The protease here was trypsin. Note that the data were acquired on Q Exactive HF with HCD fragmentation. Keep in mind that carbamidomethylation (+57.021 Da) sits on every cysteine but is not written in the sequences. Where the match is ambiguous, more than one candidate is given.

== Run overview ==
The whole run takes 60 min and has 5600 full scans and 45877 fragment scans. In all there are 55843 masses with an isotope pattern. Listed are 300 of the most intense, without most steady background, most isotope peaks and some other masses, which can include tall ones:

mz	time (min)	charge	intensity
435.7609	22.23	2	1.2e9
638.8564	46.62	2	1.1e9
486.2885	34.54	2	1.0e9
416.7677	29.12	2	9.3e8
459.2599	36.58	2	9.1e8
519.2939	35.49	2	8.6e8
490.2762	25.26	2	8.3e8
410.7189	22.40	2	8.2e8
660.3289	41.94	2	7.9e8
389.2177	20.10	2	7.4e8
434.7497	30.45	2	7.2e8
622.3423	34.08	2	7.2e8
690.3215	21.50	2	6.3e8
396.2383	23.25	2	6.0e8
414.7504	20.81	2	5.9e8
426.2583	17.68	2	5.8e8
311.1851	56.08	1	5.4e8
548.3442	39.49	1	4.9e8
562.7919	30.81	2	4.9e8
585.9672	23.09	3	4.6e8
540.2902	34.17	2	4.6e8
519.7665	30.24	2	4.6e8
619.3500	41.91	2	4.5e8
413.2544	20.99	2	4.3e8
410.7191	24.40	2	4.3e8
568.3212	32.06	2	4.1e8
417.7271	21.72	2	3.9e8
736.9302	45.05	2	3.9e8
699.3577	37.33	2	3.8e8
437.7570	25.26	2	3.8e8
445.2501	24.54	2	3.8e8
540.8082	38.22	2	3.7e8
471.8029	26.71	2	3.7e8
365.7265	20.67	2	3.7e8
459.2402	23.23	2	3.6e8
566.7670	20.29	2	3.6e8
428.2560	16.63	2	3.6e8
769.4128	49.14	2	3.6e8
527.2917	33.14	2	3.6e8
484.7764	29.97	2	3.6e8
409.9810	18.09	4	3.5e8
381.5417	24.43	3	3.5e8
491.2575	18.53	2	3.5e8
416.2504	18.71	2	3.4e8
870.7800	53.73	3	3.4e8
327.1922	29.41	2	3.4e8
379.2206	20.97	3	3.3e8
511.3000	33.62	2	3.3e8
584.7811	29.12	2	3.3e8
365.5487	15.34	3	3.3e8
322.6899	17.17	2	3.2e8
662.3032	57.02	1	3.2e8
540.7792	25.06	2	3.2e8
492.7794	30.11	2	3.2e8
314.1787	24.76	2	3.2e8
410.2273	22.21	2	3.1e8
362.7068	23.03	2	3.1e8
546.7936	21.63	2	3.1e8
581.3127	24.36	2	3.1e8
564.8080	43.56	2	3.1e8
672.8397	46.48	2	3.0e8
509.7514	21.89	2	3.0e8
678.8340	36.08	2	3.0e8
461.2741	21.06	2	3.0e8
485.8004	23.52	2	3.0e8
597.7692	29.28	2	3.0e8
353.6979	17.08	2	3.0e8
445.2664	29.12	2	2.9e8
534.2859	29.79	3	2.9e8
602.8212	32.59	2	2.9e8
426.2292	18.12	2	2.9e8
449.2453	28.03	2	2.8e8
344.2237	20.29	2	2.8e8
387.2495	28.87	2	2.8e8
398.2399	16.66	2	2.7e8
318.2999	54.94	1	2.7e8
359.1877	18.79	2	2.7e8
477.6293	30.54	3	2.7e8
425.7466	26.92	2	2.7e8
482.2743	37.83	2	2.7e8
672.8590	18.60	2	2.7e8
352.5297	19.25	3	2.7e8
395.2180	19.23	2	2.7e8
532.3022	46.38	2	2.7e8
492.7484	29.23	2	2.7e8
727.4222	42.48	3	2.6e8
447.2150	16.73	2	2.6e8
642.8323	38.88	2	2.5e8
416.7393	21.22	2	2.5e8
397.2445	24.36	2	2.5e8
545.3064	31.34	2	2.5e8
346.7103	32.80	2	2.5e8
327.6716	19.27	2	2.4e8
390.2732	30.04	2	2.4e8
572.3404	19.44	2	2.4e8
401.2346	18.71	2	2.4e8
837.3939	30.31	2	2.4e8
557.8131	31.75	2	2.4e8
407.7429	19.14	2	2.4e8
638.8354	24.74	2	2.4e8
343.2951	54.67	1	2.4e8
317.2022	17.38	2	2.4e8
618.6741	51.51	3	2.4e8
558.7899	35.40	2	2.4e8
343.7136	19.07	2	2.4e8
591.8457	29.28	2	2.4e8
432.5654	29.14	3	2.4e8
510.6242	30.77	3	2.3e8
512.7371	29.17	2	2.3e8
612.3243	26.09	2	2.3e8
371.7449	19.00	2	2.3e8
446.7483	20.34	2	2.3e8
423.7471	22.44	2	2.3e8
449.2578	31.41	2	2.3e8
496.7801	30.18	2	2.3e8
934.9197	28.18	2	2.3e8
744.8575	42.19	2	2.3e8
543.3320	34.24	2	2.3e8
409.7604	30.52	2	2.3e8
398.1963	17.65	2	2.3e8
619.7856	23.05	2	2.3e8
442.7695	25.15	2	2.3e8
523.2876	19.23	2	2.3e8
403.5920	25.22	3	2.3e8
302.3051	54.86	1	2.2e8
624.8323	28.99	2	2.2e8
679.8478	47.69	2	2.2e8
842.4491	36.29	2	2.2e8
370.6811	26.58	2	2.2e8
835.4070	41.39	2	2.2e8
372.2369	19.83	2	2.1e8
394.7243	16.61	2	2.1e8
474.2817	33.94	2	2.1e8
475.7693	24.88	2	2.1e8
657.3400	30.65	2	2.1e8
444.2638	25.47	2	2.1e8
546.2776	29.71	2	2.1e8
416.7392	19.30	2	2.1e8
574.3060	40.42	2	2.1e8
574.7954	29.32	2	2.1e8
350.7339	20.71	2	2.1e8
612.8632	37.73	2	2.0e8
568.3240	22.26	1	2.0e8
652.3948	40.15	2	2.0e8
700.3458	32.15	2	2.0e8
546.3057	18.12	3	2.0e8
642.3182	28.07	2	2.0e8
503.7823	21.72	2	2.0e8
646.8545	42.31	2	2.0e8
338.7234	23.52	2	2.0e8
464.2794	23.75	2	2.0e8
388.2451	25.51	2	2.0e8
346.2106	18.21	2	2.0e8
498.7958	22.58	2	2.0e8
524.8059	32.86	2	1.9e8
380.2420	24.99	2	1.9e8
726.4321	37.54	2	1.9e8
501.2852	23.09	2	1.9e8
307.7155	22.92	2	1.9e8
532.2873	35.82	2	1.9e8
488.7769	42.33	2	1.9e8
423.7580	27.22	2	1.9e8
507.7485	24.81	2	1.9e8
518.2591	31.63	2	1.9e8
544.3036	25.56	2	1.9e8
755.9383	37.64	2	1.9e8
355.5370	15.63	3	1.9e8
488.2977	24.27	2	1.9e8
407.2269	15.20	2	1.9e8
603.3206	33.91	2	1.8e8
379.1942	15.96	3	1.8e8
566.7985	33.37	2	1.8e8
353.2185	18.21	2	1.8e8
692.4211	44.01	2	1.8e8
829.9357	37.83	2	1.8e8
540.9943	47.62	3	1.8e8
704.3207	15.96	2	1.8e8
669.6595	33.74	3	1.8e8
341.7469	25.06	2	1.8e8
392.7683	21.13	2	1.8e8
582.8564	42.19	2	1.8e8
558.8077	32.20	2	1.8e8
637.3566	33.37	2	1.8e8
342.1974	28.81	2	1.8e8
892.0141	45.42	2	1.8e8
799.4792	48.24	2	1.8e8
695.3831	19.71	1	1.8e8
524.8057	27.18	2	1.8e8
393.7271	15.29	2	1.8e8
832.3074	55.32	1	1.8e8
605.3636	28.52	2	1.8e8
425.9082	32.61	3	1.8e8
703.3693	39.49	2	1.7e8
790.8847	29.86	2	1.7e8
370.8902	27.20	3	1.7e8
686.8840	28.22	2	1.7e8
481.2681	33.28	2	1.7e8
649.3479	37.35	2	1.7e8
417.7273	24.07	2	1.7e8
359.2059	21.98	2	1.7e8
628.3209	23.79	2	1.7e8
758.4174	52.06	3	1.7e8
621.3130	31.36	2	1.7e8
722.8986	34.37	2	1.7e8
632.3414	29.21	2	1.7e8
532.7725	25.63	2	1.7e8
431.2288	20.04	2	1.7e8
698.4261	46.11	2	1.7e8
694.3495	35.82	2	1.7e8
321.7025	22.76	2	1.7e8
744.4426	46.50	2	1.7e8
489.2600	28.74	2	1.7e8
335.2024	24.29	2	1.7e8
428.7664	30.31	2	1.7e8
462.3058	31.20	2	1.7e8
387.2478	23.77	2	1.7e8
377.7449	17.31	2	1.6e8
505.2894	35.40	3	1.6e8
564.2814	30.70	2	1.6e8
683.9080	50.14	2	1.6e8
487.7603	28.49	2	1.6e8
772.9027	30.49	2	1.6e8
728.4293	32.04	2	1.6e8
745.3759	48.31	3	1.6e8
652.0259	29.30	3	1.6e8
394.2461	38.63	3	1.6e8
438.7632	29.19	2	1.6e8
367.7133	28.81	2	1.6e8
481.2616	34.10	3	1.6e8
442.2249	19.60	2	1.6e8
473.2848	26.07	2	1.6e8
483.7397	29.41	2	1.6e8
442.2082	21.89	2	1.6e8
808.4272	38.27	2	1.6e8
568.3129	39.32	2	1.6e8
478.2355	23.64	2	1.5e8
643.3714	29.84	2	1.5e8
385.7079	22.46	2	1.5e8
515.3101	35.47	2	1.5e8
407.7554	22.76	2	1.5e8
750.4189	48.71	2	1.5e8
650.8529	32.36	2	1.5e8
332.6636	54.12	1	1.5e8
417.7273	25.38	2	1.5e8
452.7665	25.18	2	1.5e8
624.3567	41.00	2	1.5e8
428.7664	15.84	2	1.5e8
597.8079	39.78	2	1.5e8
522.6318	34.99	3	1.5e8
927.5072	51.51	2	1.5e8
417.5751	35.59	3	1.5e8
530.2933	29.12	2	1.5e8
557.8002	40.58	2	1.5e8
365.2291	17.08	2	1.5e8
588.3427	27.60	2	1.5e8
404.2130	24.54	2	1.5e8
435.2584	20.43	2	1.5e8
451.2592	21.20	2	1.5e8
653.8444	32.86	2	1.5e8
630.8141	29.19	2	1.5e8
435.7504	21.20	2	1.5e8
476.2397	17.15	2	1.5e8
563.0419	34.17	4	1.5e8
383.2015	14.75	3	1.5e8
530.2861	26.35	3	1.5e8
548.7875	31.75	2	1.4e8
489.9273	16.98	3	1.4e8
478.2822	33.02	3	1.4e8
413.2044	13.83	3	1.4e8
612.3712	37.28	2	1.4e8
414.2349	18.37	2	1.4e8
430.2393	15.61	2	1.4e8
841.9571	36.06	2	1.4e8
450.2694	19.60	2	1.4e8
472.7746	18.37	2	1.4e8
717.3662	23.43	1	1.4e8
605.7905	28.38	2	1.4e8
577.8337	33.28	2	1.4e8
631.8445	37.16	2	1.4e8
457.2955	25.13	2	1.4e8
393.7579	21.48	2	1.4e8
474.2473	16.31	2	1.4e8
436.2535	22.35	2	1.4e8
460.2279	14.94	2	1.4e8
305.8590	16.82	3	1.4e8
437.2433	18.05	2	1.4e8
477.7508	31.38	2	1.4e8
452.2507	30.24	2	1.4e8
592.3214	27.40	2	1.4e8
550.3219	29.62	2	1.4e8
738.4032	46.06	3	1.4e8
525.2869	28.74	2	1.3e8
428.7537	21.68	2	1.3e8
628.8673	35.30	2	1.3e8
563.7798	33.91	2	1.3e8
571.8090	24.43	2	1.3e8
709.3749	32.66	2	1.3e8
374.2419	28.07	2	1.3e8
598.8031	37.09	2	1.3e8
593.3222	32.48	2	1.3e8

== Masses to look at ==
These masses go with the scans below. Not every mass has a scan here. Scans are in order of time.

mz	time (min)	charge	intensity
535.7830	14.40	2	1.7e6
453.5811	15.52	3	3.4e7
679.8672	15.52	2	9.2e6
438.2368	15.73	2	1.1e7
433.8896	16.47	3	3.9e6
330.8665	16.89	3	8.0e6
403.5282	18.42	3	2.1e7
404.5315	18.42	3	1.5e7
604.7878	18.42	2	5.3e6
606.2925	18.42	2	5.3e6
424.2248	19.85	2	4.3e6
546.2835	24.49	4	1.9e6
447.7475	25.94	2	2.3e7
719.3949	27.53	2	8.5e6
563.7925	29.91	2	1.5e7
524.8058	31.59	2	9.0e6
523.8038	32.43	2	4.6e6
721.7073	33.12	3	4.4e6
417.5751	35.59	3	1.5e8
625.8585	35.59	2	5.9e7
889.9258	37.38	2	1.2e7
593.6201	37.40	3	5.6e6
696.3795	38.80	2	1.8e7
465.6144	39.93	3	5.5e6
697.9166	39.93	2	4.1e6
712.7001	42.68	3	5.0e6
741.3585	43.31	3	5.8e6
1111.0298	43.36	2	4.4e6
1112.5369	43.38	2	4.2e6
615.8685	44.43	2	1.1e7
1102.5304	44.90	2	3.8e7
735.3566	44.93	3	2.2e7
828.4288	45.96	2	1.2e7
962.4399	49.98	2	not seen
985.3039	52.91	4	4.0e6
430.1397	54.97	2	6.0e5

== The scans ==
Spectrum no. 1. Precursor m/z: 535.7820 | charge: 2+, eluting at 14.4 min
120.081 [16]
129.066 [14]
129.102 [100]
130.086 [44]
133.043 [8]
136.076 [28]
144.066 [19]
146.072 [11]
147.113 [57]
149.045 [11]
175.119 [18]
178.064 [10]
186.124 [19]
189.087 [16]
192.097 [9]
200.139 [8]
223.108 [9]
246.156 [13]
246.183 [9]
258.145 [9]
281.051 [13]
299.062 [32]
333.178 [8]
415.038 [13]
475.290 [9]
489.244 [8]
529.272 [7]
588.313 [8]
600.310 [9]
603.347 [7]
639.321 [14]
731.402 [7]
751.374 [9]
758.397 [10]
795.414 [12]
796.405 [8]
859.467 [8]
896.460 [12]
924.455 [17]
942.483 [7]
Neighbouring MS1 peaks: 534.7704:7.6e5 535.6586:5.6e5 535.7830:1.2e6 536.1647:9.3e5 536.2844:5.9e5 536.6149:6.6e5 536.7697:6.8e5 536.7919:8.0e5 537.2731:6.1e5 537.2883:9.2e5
Candidate: GAGARPEVGEK
Estimated probability: 99%
Peaks accounted for: 129.066 is b2; 129.102 is y1-H2O; 130.086 is y1-NH3; 147.113 is y1; 258.145 is y2-H2O; 333.178 is y3; 639.321 is b7; 795.414 is b9; 896.460 is a10; 924.455 is b10

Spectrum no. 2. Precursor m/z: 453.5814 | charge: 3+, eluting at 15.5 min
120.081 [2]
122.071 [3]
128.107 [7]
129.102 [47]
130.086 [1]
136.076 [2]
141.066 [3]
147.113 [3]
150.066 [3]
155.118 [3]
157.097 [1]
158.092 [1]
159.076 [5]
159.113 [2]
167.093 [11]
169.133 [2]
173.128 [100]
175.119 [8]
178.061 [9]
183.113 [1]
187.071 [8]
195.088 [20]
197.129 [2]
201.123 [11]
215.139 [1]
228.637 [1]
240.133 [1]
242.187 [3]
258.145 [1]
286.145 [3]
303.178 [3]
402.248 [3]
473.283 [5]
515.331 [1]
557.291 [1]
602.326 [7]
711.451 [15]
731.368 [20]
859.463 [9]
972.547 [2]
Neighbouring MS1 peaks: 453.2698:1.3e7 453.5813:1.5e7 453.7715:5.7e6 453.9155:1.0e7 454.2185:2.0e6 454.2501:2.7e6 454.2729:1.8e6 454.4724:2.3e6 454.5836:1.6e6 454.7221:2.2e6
Candidate: TVGEIKEEAVQR
Estimated probability: 99%
Peaks accounted for: 129.102 is internal-VG-CO; 157.097 is internal-VG; 158.092 is y1-NH3; 159.076 is internal-GE-CO; 173.128 is a2; 175.119 is y1; 183.113 is b2-H2O; 187.071 is internal-GE; 201.123 is b2; 240.133 is b3-H2O; 242.187 is internal-IK; 258.145 is b3; 303.178 is y2; 402.248 is y3; 473.283 is y4; 602.326 is y5; 731.368 is y6; 859.463 is y7; 972.547 is y8

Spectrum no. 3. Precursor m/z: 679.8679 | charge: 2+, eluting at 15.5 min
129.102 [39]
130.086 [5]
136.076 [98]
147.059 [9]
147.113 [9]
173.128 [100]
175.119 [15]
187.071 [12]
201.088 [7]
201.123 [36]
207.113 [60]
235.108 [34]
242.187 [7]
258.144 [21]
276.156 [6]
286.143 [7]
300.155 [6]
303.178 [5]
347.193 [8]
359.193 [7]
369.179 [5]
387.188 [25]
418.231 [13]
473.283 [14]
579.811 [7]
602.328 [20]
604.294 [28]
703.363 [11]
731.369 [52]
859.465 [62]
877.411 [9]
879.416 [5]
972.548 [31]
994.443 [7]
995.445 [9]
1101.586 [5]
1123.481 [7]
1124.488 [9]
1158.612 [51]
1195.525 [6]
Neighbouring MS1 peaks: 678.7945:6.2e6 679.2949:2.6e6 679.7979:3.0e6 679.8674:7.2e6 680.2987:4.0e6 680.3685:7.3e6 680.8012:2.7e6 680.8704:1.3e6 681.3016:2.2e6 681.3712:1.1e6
Same neutral mass as scan 2, in a different charge state and at about the same time. Shared peaks include that scan's b3, y1, y2, y4, y5, y6, y7 and y8.
Candidate: TVGEIKEEAVQR
Estimated probability: 99%
Peaks accounted for: 173.128 is a2; 175.119 is y1; 187.071 is internal-GE; 201.088 is internal-EA; 201.123 is b2; 242.187 is internal-IK; 258.144 is b3; 300.155 is internal-GEI; 303.178 is y2; 359.193 is a4; 369.179 is b4-H2O; 387.188 is b4; 473.283 is y4; 579.811 is y10++; 602.328 is y5; 731.369 is y6; 859.465 is y7; 972.548 is y8; 1101.586 is y9; 1158.612 is y10

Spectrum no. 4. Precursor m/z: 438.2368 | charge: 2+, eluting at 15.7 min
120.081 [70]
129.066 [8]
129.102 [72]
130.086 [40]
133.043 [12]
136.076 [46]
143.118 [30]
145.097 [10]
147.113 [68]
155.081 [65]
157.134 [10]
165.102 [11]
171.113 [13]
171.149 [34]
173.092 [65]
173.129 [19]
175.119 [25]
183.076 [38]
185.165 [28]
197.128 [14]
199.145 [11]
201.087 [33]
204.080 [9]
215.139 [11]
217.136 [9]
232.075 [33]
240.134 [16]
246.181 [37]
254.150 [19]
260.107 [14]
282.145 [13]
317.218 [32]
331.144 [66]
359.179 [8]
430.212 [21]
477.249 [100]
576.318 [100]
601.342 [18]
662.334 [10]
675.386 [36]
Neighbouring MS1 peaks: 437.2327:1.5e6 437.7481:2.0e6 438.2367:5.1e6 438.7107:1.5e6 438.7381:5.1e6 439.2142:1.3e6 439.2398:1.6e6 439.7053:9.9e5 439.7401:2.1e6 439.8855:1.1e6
Candidate: EAVVCAVK
Estimated probability: 99%
Peaks accounted for: 129.102 is y1-H2O; 130.086 is y1-NH3; 133.043 is Imm-C(cam); 143.118 is internal-AV-CO; 147.113 is y1; 171.113 is internal-AV; 171.149 is internal-VV-CO; 173.092 is a2; 183.076 is b2-H2O; 199.145 is internal-VV; 201.087 is b2; 204.080 is internal-CA-CO; 232.075 is internal-CA; 246.181 is y2; 260.107 is internal-VC; 282.145 is b3-H2O; 317.218 is y3; 331.144 is internal-VCA; 430.212 is internal-AVVC; 477.249 is y4; 576.318 is y5; 675.386 is y6

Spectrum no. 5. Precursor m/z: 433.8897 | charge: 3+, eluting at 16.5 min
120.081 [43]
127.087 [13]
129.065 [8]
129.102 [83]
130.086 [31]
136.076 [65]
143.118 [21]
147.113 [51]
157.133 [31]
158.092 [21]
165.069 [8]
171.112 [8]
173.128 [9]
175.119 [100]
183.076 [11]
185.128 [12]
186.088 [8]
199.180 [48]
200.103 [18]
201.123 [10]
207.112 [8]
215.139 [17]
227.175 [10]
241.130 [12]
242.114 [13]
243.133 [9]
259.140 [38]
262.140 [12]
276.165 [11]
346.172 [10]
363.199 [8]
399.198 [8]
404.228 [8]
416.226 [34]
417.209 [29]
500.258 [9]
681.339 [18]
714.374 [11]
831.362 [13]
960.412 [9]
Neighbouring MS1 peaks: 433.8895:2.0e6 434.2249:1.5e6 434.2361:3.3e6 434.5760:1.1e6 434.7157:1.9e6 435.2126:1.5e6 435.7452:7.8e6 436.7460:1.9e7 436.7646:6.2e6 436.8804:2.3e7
Candidate: AQLSGQSAHLMR picked at isotope +1
Estimated probability: 25%
Not ruled out: AQLSGQ[+0.9840]SAHLMR - 10%; another sequence or form - 65%
The 1 Da shift has two readings: isotope or deamidation.
Peaks accounted for, assuming the first: 158.092 is y1-NH3; 175.119 is y1; 183.076 is b2-NH3; 200.103 is b2; 714.374 is y6

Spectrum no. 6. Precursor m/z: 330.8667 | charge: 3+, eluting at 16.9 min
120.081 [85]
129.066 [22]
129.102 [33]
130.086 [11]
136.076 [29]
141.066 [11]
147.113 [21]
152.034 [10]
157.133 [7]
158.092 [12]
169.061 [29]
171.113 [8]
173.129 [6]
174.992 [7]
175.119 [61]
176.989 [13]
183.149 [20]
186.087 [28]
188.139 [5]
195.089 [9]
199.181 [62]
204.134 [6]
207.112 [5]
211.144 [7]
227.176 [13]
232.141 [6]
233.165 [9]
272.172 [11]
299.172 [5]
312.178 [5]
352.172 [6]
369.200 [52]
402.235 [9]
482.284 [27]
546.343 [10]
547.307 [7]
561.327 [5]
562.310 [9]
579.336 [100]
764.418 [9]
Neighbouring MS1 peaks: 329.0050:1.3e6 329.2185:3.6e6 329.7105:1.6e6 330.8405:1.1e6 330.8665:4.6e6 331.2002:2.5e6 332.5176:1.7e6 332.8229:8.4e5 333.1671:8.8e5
Candidate: LIGQPLGHR
Estimated probability: 99%
Peaks accounted for: 158.092 is y1-NH3; 171.113 is internal-IG; 175.119 is y1; 183.149 is internal-PL-CO; 186.087 is internal-GQ; 195.089 is internal-GH; 199.181 is a2; 211.144 is internal-PL; 227.176 is b2; 299.172 is internal-IGQ; 312.178 is y2; 352.172 is y3-NH3; 369.200 is y3; 482.284 is y4; 562.310 is y5-NH3; 579.336 is y5; 764.418 is y7

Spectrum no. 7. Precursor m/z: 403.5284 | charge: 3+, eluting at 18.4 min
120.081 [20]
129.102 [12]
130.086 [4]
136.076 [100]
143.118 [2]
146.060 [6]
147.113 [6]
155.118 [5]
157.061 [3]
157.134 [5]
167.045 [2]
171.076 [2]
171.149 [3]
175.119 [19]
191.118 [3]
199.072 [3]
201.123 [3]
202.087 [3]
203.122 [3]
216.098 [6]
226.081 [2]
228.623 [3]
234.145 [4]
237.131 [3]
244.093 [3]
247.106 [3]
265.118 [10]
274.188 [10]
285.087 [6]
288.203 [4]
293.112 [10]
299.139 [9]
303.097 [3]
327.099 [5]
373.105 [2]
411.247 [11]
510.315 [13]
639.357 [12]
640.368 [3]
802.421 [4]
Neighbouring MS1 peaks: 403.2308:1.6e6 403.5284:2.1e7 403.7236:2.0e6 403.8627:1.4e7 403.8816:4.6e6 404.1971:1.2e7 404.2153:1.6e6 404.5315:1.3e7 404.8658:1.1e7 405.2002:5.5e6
Candidate: NEYYEVHVR
Estimated probability: 99%
Peaks accounted for: 136.076 is Imm-Y; 175.119 is y1; 216.098 is a2; 226.081 is b2-H2O; 244.093 is b2; 265.118 is internal-EY-CO; 274.188 is y2; 293.112 is internal-EY; 411.247 is y3; 510.315 is y4; 639.357 is y5; 802.421 is y6

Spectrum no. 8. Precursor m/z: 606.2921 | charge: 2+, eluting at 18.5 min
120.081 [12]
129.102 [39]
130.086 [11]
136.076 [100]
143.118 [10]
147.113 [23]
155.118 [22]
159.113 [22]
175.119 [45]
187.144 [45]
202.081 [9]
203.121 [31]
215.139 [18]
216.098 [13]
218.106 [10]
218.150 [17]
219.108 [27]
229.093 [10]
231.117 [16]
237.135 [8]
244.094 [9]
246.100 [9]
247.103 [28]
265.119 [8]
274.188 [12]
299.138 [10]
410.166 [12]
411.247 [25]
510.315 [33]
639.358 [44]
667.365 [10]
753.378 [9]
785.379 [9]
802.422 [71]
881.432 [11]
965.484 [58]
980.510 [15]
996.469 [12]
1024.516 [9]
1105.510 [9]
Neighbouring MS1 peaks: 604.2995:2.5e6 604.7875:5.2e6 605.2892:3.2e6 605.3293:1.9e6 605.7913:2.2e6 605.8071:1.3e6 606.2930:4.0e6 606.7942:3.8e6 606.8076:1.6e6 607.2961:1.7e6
Candidate: NEYYEVHVR picked at isotope +3
Estimated probability: 99%
Peaks accounted for: 136.076 is Imm-Y; 175.119 is y1; 216.098 is a2; 237.135 is internal-VH; 244.094 is b2; 274.188 is y2; 411.247 is y3; 510.315 is y4; 639.358 is y5; 802.422 is y6; 965.484 is y7

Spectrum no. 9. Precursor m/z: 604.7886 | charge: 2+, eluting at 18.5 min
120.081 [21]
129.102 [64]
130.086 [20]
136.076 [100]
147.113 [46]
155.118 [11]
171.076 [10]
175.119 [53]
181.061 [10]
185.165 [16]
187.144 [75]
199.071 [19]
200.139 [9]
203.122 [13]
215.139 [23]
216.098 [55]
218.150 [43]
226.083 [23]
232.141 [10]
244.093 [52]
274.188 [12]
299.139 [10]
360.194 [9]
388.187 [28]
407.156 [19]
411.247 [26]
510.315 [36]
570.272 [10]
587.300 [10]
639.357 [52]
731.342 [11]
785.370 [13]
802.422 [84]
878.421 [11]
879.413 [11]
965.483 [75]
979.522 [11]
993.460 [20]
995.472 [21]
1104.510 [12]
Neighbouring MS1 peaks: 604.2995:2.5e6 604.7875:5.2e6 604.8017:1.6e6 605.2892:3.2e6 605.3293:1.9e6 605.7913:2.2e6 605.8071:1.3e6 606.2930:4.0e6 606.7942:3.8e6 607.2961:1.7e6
The same neutral mass as scan 7, in a different charge state and at about the same time. The peaks in common include that scan's b2, y1, y2, y3, y4, y5 and y6.
Candidate: NEYYEVHVR
Estimated probability: 99%
Peaks accounted for: 136.076 is Imm-Y; 175.119 is y1; 216.098 is a2; 226.083 is b2-H2O; 244.093 is b2; 274.188 is y2; 407.156 is b3; 411.247 is y3; 510.315 is y4; 639.357 is y5; 802.422 is y6; 965.483 is y7

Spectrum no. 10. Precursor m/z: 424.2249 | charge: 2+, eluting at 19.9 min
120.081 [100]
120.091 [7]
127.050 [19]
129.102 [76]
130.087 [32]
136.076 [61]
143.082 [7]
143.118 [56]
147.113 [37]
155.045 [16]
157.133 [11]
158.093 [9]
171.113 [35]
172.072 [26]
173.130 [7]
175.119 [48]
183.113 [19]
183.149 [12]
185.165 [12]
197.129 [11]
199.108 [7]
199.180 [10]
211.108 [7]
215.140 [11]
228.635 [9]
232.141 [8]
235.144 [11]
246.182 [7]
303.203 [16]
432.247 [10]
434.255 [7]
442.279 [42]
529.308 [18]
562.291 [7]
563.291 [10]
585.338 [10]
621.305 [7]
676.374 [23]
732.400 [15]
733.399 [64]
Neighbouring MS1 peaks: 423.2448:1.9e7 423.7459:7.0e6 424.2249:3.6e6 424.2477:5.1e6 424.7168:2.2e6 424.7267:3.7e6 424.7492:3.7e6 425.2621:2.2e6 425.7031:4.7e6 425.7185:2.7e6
Candidate: GNFSPIGR
Estimated probability: 85%
Not ruled out: another sequence or form - 15%
Peaks accounted for: 120.081 is Imm-F; 155.045 is b2-NH3; 158.093 is y1-NH3; 172.072 is b2; 175.119 is y1; 232.141 is y2; 442.279 is y4; 529.308 is y5; 676.374 is y6

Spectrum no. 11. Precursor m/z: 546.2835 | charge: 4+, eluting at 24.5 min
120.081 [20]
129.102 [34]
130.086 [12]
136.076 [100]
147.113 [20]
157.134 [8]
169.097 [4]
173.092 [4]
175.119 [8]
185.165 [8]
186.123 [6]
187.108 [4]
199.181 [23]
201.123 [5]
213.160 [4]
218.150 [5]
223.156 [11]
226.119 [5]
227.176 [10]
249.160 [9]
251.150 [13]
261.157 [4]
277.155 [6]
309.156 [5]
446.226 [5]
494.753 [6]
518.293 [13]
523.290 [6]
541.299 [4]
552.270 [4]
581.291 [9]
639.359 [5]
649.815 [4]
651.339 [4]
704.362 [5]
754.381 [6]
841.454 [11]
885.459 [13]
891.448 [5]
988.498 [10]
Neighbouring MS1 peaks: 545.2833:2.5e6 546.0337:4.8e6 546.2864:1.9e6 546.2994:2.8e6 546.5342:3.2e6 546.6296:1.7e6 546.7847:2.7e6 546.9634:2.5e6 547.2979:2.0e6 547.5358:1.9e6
Candidate: GTHFHPGANVGIGKDDTLFAK
Estimated probability: 60%
Not ruled out: another sequence or form - 40%
Peaks accounted for: 120.081 is Imm-F; 129.102 is y1-H2O; 130.086 is y1-NH3; 147.113 is y1; 201.123 is y2-NH3; 218.150 is y2

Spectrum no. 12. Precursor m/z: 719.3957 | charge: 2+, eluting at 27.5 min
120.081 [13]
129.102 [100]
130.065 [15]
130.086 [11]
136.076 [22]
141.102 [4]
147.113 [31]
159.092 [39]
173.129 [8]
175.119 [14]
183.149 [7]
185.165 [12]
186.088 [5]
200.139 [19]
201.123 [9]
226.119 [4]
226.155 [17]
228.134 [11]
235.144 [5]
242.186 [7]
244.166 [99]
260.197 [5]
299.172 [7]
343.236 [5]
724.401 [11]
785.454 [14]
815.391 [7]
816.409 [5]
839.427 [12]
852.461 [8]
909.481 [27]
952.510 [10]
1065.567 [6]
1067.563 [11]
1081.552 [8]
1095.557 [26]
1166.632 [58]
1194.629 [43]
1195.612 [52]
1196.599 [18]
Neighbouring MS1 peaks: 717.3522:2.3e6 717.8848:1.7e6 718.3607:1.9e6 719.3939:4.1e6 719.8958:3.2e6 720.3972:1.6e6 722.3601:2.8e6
Candidate: DTARPTPIGWVPK
Estimated probability: 90%
Peaks accounted for: 129.102 is y1-H2O; 130.086 is y1-NH3; 147.113 is y1; 159.092 is Imm-W; 226.155 is y2-H2O; 244.166 is y2; 343.236 is y3; 852.461 is b8; 909.481 is b9; 1067.563 is a10; 1095.557 is b10; 1166.632 is a11; 1194.629 is b11

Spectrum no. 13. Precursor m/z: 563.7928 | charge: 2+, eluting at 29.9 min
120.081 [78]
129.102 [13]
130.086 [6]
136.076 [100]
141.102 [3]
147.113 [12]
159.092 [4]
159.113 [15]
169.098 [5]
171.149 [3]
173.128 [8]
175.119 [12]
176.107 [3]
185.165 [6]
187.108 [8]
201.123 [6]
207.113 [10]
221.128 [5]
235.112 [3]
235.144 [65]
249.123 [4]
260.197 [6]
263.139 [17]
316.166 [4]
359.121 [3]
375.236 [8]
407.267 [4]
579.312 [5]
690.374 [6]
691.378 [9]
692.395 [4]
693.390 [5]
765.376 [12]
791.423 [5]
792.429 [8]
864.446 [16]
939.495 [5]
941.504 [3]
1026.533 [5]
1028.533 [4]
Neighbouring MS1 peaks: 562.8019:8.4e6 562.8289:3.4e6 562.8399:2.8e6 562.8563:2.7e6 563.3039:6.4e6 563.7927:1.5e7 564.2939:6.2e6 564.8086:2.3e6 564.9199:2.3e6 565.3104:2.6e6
Candidate: YVVGEGDFLK
Estimated probability: 99%
Peaks accounted for: 120.081 is Imm-F; 129.102 is y1-H2O; 130.086 is y1-NH3; 136.076 is Imm-Y; 147.113 is y1; 235.144 is a2; 260.197 is y2; 263.139 is b2; 359.121 is internal-GEGD; 407.267 is y3; 579.312 is y5; 765.376 is y7; 864.446 is y8

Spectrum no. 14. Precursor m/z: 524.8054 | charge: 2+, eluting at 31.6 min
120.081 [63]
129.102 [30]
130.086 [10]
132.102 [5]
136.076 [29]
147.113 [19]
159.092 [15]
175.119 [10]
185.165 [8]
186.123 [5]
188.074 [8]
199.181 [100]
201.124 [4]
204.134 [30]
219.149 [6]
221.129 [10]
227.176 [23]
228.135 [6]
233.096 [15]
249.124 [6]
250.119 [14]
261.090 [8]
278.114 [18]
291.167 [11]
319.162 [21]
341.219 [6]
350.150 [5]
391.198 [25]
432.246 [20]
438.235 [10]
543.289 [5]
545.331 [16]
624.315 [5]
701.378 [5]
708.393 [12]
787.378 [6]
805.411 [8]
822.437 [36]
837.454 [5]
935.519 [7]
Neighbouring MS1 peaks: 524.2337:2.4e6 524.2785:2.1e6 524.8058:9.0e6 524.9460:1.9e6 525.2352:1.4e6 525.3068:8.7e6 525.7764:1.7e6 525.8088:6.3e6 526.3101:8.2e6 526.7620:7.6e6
Candidate: LINYLLDGK
Estimated probability: 99%
Peaks accounted for: 129.102 is y1-H2O; 130.086 is y1-NH3; 136.076 is Imm-Y; 147.113 is y1; 186.123 is y2-H2O; 199.181 is a2; 204.134 is y2; 227.176 is b2; 228.135 is internal-IN; 250.119 is internal-NY-CO; 278.114 is internal-NY; 319.162 is y3; 341.219 is b3; 391.198 is internal-INY; 432.246 is y4; 545.331 is y5; 708.393 is y6; 805.411 is y7-NH3; 822.437 is y7; 935.519 is y8

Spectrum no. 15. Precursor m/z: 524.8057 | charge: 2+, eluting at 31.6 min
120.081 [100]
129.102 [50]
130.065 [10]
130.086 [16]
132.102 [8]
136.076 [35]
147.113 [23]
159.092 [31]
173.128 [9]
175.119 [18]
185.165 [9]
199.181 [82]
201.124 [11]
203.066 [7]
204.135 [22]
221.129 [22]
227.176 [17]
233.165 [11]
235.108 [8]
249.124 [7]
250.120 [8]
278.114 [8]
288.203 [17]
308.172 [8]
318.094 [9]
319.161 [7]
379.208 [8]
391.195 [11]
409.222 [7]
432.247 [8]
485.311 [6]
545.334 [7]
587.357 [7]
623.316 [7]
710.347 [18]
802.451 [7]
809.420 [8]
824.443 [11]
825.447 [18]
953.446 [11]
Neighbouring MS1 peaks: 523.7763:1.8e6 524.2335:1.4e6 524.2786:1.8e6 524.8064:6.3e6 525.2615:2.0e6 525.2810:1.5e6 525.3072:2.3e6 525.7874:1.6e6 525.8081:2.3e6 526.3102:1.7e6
The same precursor as scan 14 and at about the same time. Shared peaks include scan 14's b2, y1, y2, y3, y4 and y5.
Candidate: LINYLLDGK
Estimated probability: 99%
Peaks accounted for: 129.102 is y1-H2O; 130.086 is y1-NH3; 136.076 is Imm-Y; 147.113 is y1; 199.181 is a2; 204.135 is y2; 227.176 is b2; 319.161 is y3; 391.195 is internal-INY; 432.247 is y4; 545.334 is y5

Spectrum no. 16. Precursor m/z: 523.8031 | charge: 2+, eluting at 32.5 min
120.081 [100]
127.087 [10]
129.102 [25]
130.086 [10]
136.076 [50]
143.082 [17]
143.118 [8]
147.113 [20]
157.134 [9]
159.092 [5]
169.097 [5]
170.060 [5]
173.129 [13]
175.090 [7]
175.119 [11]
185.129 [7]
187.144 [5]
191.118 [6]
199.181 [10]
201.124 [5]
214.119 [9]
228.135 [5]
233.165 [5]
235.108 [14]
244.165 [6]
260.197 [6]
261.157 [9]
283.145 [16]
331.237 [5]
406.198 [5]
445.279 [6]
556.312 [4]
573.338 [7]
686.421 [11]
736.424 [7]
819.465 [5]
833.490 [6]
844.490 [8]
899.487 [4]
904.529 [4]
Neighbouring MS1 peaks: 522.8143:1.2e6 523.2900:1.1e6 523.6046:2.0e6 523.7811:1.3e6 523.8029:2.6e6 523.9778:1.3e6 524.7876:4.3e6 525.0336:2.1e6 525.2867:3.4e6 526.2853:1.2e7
Candidate: AAAFLQALGGK
Estimated probability: 99%
Peaks accounted for: 120.081 is Imm-F; 129.102 is y1-H2O; 130.086 is y1-NH3; 143.082 is b2; 147.113 is y1; 157.134 is internal-AL-CO; 185.129 is internal-AL; 214.119 is b3; 228.135 is internal-LGG; 261.157 is y3; 445.279 is y5; 556.312 is y6-NH3; 573.338 is y6; 686.421 is y7; 833.490 is y8; 904.529 is y9

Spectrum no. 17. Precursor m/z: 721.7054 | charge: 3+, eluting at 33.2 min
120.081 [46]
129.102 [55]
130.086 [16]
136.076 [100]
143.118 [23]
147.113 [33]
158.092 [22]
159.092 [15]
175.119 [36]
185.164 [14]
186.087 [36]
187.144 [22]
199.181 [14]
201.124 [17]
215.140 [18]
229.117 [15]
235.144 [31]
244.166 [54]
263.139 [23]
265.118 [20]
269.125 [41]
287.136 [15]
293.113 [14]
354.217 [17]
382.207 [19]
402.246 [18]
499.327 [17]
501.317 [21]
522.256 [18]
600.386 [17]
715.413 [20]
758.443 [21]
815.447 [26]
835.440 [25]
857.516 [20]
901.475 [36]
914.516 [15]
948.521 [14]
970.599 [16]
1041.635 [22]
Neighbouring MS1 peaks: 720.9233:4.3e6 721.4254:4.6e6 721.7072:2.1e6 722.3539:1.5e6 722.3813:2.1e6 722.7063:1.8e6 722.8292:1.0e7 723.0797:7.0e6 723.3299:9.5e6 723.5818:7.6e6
Candidate: VYTPGDKCDVLVAMNPAALK picked at isotope +1
Estimated probability: 90%
Peaks accounted for: 129.102 is y1-H2O; 130.086 is y1-NH3; 136.076 is Imm-Y; 147.113 is y1; 235.144 is a2; 263.139 is b2; 499.327 is y5; 815.447 is y8; 914.516 is y9

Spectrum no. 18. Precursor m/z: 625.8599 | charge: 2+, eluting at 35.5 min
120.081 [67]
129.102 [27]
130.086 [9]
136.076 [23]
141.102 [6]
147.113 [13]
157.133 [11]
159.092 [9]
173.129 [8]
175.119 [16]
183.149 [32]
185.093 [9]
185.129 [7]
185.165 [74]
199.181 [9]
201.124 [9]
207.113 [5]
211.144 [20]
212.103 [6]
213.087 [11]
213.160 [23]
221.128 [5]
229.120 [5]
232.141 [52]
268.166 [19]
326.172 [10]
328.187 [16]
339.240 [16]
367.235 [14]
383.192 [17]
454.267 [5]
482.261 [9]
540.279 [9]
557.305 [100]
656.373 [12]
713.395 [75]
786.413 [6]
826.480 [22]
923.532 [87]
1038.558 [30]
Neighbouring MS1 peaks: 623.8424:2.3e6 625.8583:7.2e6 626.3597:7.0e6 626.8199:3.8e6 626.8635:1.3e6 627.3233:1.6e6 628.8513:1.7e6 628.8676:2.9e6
Candidate: VIDPLGVPLDGR
Estimated probability: 99%
Peaks accounted for: 175.119 is y1; 183.149 is internal-PL-CO; 185.093 is internal-DP-CO; 185.165 is a2; 201.124 is internal-ID-CO; 211.144 is internal-PL; 213.087 is internal-DP; 213.160 is b2; 229.120 is internal-ID; 232.141 is y2; 268.166 is internal-PLG; 326.172 is internal-IDP; 328.187 is b3; 367.235 is internal-PLGV; 383.192 is internal-DPLG; 540.279 is y5-NH3; 557.305 is y5; 656.373 is y6; 713.395 is y7; 826.480 is y8; 923.532 is y9; 1038.558 is y10

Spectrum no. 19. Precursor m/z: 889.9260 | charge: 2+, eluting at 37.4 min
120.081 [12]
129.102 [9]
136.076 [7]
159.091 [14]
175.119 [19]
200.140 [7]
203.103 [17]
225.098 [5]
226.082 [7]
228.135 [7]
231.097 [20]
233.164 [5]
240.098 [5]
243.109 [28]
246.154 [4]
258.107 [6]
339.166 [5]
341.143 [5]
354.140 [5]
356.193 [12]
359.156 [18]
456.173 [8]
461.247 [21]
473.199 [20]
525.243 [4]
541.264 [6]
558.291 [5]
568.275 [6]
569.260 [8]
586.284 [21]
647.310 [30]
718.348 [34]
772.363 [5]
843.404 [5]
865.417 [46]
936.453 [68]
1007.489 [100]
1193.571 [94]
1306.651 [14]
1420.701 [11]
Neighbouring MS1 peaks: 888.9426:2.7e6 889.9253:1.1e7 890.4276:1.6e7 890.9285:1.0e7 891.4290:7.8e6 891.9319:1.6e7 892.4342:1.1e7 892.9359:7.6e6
Candidate: TEQNLWAAFAGESQAR
Estimated probability: 99%
Peaks accounted for: 120.081 is Imm-F; 159.091 is Imm-W; 175.119 is y1; 200.140 is internal-NL-CO; 203.103 is a2; 228.135 is internal-NL; 231.097 is b2; 240.098 is internal-EQ-H2O; 243.109 is internal-QN; 246.154 is y2; 258.107 is internal-EQ; 341.143 is b3-H2O; 356.193 is internal-QNL; 359.156 is b3; 456.173 is b4-NH3; 461.247 is y4; 473.199 is b4; 558.291 is a5; 568.275 is b5-H2O; 569.260 is b5-NH3; 586.284 is b5; 647.310 is y6; 718.348 is y7; 772.363 is b6; 843.404 is b7; 865.417 is y8; 936.453 is y9; 1007.489 is y10; 1193.571 is y11; 1306.651 is y12; 1420.701 is y13

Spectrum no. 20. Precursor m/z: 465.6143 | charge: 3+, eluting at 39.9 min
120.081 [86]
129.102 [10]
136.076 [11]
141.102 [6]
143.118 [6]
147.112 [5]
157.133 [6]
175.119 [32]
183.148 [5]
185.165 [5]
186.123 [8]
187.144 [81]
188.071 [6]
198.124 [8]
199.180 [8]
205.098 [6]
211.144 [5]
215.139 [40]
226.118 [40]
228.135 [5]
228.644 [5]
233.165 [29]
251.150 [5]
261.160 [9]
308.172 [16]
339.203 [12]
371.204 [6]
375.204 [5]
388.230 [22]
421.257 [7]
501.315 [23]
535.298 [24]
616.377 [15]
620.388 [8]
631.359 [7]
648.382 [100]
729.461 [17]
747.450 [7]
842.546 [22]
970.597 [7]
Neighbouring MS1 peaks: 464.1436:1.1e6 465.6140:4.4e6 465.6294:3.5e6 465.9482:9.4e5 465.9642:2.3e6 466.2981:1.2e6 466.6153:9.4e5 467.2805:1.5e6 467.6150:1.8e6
Candidate: GLHLNLVFINVR
Estimated probability: 99%
Peaks accounted for: 120.081 is Imm-F; 143.118 is a2; 175.119 is y1; 228.135 is internal-LN; 233.165 is internal-FI-CO; 251.150 is internal-LH; 261.160 is internal-FI; 308.172 is b3; 371.204 is y3-NH3; 375.204 is internal-FIN; 388.230 is y3; 421.257 is b4; 501.315 is y4; 535.298 is b5; 620.388 is a6; 631.359 is b6-NH3; 648.382 is b6; 747.450 is b7

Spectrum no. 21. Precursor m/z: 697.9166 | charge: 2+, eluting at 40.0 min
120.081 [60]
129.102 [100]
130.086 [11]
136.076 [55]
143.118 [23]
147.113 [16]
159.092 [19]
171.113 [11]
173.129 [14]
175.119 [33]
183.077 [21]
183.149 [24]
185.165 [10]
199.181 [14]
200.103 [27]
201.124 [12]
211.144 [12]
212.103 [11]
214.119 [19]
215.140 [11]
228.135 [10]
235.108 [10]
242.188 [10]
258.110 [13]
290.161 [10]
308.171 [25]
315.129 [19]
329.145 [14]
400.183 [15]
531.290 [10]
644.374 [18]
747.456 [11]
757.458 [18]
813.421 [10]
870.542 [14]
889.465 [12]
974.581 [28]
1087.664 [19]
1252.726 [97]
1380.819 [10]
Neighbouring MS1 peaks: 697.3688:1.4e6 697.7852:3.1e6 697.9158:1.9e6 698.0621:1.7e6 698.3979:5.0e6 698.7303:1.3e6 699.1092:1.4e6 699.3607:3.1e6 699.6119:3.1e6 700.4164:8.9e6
Same neutral mass as scan 20, in a different charge state and at about the same time. Recurring here: that scan's b3, b7 and y1.
Candidate: GLHLNLVFINVR
Estimated probability: 90%
Peaks accounted for: 120.081 is Imm-F; 143.118 is a2; 171.113 is b2; 175.119 is y1; 290.161 is b3-H2O; 308.171 is b3; 747.456 is b7; 974.581 is y8; 1087.664 is y9

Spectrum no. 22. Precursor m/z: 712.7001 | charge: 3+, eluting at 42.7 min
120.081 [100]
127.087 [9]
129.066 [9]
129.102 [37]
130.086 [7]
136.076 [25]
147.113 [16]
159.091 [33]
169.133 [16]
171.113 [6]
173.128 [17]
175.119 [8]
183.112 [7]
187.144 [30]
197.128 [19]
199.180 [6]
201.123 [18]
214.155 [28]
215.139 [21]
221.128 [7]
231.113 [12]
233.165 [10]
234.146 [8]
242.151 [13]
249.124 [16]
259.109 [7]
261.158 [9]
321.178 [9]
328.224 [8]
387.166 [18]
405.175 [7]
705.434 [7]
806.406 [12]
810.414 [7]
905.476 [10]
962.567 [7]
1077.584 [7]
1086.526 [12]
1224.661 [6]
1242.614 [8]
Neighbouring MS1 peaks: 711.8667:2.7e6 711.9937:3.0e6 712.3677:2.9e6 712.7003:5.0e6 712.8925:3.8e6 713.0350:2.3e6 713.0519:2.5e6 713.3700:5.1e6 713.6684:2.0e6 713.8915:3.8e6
Candidate: QIVWNGPVGVFEWDKFSK
Estimated probability: 90%
Peaks accounted for: 120.081 is Imm-F; 129.102 is y1-H2O; 130.086 is y1-NH3; 147.113 is y1; 159.091 is Imm-W; 214.155 is a2; 234.146 is y2; 242.151 is b2; 810.414 is y6; 1086.526 is y8; 1242.614 is y10

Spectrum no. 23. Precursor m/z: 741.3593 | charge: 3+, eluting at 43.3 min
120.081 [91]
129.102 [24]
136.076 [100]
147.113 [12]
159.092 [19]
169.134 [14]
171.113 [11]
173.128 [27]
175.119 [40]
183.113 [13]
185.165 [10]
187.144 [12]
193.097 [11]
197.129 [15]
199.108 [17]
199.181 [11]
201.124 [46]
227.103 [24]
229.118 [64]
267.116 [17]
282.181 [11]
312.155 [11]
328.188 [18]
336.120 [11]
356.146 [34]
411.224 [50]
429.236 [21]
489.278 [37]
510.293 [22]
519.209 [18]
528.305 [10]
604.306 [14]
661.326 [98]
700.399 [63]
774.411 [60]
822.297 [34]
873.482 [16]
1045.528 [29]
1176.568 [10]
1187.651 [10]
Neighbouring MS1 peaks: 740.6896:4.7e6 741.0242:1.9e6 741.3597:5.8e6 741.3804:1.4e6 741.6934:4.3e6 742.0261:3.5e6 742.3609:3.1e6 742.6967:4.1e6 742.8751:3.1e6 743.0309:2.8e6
Candidate: VEVTVPEEYMGDVIGDLNSR
Estimated probability: 99%
Peaks accounted for: 136.076 is Imm-Y; 169.134 is internal-VP-CO; 171.113 is internal-IG; 175.119 is y1; 197.129 is internal-VP; 199.108 is internal-PE-CO; 201.124 is a2; 227.103 is internal-PE; 229.118 is b2; 328.188 is b3; 356.146 is internal-PEE; 411.224 is b4-H2O; 429.236 is b4; 489.278 is y4; 510.293 is b5-H2O; 519.209 is internal-PEEY; 528.305 is b5; 604.306 is y5; 661.326 is y6; 774.411 is y7; 873.482 is y8; 1045.528 is y10; 1176.568 is y11

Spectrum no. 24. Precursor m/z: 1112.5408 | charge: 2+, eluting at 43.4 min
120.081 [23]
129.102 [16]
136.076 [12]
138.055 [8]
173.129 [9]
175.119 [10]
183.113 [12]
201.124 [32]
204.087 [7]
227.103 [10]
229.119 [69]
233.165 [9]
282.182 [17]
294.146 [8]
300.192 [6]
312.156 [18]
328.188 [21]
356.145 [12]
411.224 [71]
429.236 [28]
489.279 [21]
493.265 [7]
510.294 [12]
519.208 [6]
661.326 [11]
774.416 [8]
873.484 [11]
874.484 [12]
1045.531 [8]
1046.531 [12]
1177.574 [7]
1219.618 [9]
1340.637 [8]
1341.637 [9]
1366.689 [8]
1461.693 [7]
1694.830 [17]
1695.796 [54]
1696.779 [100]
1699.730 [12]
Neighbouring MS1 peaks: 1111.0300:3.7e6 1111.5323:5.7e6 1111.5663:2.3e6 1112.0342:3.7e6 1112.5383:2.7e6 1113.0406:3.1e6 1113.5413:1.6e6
Candidate: VEVTVPEEYMGDVIGDLNSR picked at isotope +2
Estimated probability: 90%
Peaks accounted for: 136.076 is Imm-Y; 175.119 is y1; 201.124 is a2; 227.103 is internal-PE; 229.119 is b2; 300.192 is a3; 328.188 is b3; 356.145 is internal-PEE; 411.224 is b4-H2O; 429.236 is b4; 489.279 is y4; 510.294 is b5-H2O; 519.208 is internal-PEEY; 661.326 is y6; 774.416 is y7; 873.484 is y8; 874.484 is y8 isotope; 1045.531 is y10; 1046.531 is y10 isotope

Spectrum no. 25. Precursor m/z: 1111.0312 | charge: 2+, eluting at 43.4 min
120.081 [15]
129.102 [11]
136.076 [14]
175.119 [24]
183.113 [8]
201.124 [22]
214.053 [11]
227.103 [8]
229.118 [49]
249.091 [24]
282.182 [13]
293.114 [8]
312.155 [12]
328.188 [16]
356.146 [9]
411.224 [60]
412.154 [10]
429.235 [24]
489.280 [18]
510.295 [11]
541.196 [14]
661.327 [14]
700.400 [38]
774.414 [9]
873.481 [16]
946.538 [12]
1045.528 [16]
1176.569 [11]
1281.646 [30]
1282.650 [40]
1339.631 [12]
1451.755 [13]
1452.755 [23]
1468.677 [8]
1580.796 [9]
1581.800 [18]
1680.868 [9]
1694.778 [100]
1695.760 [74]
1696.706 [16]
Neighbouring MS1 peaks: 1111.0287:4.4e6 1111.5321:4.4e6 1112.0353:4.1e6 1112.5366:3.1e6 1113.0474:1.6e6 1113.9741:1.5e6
Candidate: TM[+15.9949]YEVEGIGYDFVPTVLDR picked at isotope +1
Estimated probability: 99%
Peaks accounted for: 120.081 is Imm-F; 136.076 is Imm-Y; 175.119 is y1; 249.091 is b2; 328.188 is internal-VLD; 412.154 is b3; 429.235 is internal-TVLD; 541.196 is b4; 700.400 is y6; 946.538 is y8; 1281.646 is y11; 1282.650 is y11 isotope; 1451.755 is y13; 1452.755 is y13 isotope; 1580.796 is y14; 1581.800 is y14 isotope

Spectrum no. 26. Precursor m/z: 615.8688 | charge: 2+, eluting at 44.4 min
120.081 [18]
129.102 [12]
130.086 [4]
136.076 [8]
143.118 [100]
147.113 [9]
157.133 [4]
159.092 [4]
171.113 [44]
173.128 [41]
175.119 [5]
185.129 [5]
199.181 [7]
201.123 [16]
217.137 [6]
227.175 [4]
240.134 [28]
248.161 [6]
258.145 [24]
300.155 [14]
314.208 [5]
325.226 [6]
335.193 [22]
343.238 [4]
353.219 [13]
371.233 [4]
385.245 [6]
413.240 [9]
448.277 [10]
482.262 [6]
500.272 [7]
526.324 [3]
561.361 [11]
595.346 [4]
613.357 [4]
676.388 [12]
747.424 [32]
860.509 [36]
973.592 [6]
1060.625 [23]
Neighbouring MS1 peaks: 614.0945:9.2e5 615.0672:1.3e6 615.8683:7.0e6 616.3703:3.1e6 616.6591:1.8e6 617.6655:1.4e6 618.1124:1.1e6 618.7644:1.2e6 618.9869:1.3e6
Candidate: AVSIIADLLSTK
Estimated probability: 99%
Peaks accounted for: 129.102 is y1-H2O; 130.086 is y1-NH3; 143.118 is a2; 147.113 is y1; 157.133 is internal-IA-CO; 171.113 is b2; 173.128 is internal-SI-CO; 185.129 is internal-IA; 199.181 is internal-II-CO; 201.123 is internal-SI; 227.175 is internal-II; 240.134 is b3-H2O; 248.161 is y2; 258.145 is b3; 300.155 is internal-IAD; 314.208 is internal-SII; 335.193 is y3; 353.219 is b4-H2O; 371.233 is b4; 385.245 is internal-SIIA; 413.240 is internal-IIAD; 448.277 is y4; 561.361 is y5; 676.388 is y6; 747.424 is y7; 860.509 is y8; 973.592 is y9; 1060.625 is y10

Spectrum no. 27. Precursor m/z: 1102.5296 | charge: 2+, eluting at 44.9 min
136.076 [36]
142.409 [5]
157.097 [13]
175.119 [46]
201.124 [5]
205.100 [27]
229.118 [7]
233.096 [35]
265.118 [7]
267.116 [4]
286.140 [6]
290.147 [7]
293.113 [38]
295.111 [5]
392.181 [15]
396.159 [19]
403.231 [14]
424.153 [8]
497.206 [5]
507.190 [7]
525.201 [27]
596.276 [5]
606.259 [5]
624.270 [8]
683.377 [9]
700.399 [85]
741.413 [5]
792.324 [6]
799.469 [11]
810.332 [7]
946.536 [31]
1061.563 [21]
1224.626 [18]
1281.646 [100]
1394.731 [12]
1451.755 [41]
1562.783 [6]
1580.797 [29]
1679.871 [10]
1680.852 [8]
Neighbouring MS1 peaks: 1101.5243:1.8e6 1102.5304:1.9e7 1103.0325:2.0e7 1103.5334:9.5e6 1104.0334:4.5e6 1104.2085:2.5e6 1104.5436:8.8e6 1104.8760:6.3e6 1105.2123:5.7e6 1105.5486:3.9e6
Candidate: TMYEVEGIGYDFVPTVLDR
Estimated probability: 99%
Peaks accounted for: 136.076 is Imm-Y; 175.119 is y1; 201.124 is internal-TV; 205.100 is a2; 229.118 is internal-EV; 233.096 is b2; 265.118 is internal-YE-CO; 267.116 is internal-MY-CO; 286.140 is internal-VEG; 290.147 is y2; 293.113 is internal-YE; 295.111 is internal-MY; 392.181 is internal-YEV; 396.159 is b3; 403.231 is y3; 424.153 is internal-MYE; 497.206 is a4; 507.190 is b4-H2O; 525.201 is b4; 596.276 is a5; 606.259 is b5-H2O; 624.270 is b5; 683.377 is y6-NH3; 700.399 is y6; 792.324 is b7-H2O; 799.469 is y7; 810.332 is b7; 946.536 is y8; 1061.563 is y9; 1224.626 is y10; 1281.646 is y11; 1394.731 is y12; 1451.755 is y13; 1562.783 is y14-H2O; 1580.797 is y14; 1679.871 is y15

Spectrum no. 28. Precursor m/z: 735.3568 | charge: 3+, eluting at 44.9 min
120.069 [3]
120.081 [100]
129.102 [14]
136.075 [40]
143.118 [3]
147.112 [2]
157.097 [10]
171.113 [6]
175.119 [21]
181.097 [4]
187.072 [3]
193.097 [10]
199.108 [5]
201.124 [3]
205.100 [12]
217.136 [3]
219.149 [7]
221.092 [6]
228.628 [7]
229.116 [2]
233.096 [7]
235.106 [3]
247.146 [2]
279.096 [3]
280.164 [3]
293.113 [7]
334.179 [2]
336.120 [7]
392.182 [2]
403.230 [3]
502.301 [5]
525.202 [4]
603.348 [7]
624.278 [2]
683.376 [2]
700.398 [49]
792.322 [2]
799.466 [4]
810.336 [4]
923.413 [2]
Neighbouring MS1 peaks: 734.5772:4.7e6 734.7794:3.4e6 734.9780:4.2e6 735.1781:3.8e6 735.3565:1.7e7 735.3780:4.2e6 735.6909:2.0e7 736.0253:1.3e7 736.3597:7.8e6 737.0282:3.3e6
The same neutral mass as scan 27, in a different charge state and at about the same time. The peaks in common include scan 27's b2, b4, b7, y1, y3, y6 and y7.
Candidate: TMYEVEGIGYDFVPTVLDR
Estimated probability: 99%
Peaks accounted for: 120.081 is Imm-F; 136.075 is Imm-Y; 143.118 is internal-GI-CO; 171.113 is internal-GI; 175.119 is y1; 181.097 is internal-PT-H2O; 187.072 is internal-EG; 193.097 is internal-GY-CO; 199.108 is internal-PT; 201.124 is internal-TV; 205.100 is a2; 219.149 is internal-FV-CO; 221.092 is internal-GY; 229.116 is internal-EV; 233.096 is b2; 247.146 is internal-FV; 279.096 is internal-YD; 293.113 is internal-YE; 334.179 is internal-IGY; 336.120 is internal-GYD; 392.182 is internal-YEV; 403.230 is y3; 502.301 is y4; 525.202 is b4; 603.348 is y5; 683.376 is y6-NH3; 700.398 is y6; 792.322 is b7-H2O; 799.466 is y7; 810.336 is b7; 923.413 is b8

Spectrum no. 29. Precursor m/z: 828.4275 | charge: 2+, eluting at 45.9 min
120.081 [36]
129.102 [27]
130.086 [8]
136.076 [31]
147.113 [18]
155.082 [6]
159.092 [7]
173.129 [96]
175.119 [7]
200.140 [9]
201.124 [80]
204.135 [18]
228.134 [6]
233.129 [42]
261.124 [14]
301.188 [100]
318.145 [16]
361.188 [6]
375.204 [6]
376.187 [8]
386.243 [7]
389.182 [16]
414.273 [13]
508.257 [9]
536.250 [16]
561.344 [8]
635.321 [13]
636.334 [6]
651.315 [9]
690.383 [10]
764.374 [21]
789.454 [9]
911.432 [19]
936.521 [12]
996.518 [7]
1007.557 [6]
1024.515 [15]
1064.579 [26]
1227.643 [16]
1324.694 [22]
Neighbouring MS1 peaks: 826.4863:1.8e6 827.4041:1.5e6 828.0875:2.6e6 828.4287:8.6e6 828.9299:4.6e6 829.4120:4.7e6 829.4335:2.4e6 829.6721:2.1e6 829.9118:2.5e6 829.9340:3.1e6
Candidate: SIMPYGAFVEFLPGK
Estimated probability: 99%
Peaks accounted for: 120.081 is Imm-F; 129.102 is y1-H2O; 130.086 is y1-NH3; 136.076 is Imm-Y; 147.113 is y1; 155.082 is internal-PG; 173.129 is a2; 201.124 is b2; 204.135 is y2; 233.129 is internal-PY-CO; 261.124 is internal-PY; 301.188 is y3; 318.145 is internal-PYG; 375.204 is internal-GAFV; 376.187 is internal-FVE; 389.182 is internal-PYGA; 414.273 is y4; 536.250 is internal-PYGAF; 561.344 is y5; 635.321 is internal-PYGAFV; 690.383 is y6; 789.454 is y7; 936.521 is y8; 1007.557 is y9; 1064.579 is y10; 1227.643 is y11; 1324.694 is y12

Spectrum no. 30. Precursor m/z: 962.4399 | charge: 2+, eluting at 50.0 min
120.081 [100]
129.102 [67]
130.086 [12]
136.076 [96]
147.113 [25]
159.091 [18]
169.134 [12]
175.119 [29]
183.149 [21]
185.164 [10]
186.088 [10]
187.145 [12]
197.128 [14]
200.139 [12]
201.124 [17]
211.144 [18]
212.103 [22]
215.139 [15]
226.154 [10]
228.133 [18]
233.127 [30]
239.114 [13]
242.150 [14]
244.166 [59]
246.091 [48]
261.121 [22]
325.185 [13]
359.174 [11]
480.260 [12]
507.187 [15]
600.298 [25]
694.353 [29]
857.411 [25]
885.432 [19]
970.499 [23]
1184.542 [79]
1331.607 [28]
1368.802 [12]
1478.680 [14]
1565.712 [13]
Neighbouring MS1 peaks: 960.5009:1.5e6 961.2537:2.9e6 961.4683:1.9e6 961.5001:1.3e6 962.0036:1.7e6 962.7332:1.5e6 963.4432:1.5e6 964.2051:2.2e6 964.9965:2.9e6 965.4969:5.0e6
Candidate: MNISFFPSDAVDFFMR
Estimated probability: 99%
Peaks accounted for: 120.081 is Imm-F; 175.119 is y1; 246.091 is b2; 359.174 is b3; 600.298 is y4; 885.432 is y7; 1184.542 is y10; 1331.607 is y11; 1478.680 is y12; 1565.712 is y13

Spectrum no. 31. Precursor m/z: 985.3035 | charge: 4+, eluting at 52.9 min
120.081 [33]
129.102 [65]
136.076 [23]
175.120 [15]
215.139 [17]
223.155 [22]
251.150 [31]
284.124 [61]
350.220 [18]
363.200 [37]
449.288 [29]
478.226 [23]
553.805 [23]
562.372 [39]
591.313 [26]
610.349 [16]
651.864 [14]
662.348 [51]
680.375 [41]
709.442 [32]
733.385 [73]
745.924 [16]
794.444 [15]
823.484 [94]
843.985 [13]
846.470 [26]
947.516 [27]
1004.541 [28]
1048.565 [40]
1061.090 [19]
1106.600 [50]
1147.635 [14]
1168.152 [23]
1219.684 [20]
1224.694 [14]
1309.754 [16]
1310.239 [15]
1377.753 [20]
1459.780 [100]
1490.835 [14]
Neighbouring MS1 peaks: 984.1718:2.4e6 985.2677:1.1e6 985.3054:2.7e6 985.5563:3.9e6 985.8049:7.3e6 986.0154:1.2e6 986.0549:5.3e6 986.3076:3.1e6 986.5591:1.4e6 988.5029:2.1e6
Candidate: HIVVIFNPADITGLITLLYSGLKPSQVTTLAALDSTR
Estimated probability: 99%
Peaks accounted for: 120.081 is Imm-F; 136.076 is Imm-Y; 175.120 is y1; 215.139 is internal-IT; 223.155 is a2; 251.150 is b2; 284.124 is internal-PAD; 350.220 is b3; 363.200 is y3; 449.288 is b4; 478.226 is y4; 553.805 is b10++; 562.372 is b5; 591.313 is y5; 610.349 is b11++; 651.864 is b12-H2O++; 662.348 is y6; 680.375 is b13-H2O++; 709.442 is b6; 733.385 is y7; 745.924 is b14++; 794.444 is y15++; 823.484 is b7; 843.985 is b16-H2O++; 846.470 is y8; 947.516 is y9; 1004.541 is y19++; 1048.565 is y10; 1061.090 is y20++; 1106.600 is b10; 1147.635 is y11; 1168.152 is y22++; 1219.684 is b11; 1224.694 is y23++; 1309.754 is y25++; 1377.753 is b13; 1459.780 is y14; 1490.835 is b14

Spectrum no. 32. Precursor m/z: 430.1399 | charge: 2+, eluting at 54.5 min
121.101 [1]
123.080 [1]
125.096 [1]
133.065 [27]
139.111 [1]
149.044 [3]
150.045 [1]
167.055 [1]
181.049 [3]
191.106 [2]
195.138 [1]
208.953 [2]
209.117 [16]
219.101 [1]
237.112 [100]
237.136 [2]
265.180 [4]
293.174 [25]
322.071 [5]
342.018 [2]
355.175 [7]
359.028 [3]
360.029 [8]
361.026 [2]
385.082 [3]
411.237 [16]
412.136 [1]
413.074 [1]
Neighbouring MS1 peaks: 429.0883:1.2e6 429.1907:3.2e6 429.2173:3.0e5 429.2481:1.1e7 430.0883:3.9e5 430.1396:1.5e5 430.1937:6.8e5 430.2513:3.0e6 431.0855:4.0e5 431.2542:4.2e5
Candidate: unassigned

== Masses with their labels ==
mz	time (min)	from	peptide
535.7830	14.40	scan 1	GAGARPEVGEK
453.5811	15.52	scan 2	TVGEIKEEAVQR
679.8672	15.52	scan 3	TVGEIKEEAVQR
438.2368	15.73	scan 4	EAVVCAVK
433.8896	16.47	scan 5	AQLSGQSAHLMR picked at isotope +1 (only a guess)
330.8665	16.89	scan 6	LIGQPLGHR
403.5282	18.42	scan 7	NEYYEVHVR
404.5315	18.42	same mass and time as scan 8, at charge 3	NEYYEVHVR picked at isotope +3
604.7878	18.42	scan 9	NEYYEVHVR
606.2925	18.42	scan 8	NEYYEVHVR picked at isotope +3
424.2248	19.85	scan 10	GNFSPIGR
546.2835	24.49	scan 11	GTHFHPGANVGIGKDDTLFAK (uncertain)
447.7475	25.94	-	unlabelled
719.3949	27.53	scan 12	DTARPTPIGWVPK
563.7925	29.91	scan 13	YVVGEGDFLK
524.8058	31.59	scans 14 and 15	LINYLLDGK
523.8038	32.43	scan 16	AAAFLQALGGK
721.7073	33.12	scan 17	VYTPGDKCDVLVAMNPAALK picked at isotope +1
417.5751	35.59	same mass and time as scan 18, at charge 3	VIDPLGVPLDGR
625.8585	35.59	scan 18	VIDPLGVPLDGR
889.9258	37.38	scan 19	TEQNLWAAFAGESQAR
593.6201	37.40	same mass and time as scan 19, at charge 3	TEQNLWAAFAGESQAR
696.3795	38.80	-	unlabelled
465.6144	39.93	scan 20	GLHLNLVFINVR
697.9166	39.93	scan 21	GLHLNLVFINVR
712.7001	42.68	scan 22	QIVWNGPVGVFEWDKFSK
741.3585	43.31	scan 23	VEVTVPEEYMGDVIGDLNSR
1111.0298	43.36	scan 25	TM[+15.9949]YEVEGIGYDFVPTVLDR picked at isotope +1
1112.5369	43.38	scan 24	VEVTVPEEYMGDVIGDLNSR picked at isotope +2
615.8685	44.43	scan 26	AVSIIADLLSTK
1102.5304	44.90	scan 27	TMYEVEGIGYDFVPTVLDR
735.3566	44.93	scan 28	TMYEVEGIGYDFVPTVLDR
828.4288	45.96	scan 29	SIMPYGAFVEFLPGK
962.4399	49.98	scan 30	MNISFFPSDAVDFFMR
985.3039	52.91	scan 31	HIVVIFNPADITGLITLLYSGLKPSQVTTLAALDSTR
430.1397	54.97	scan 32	unlabelled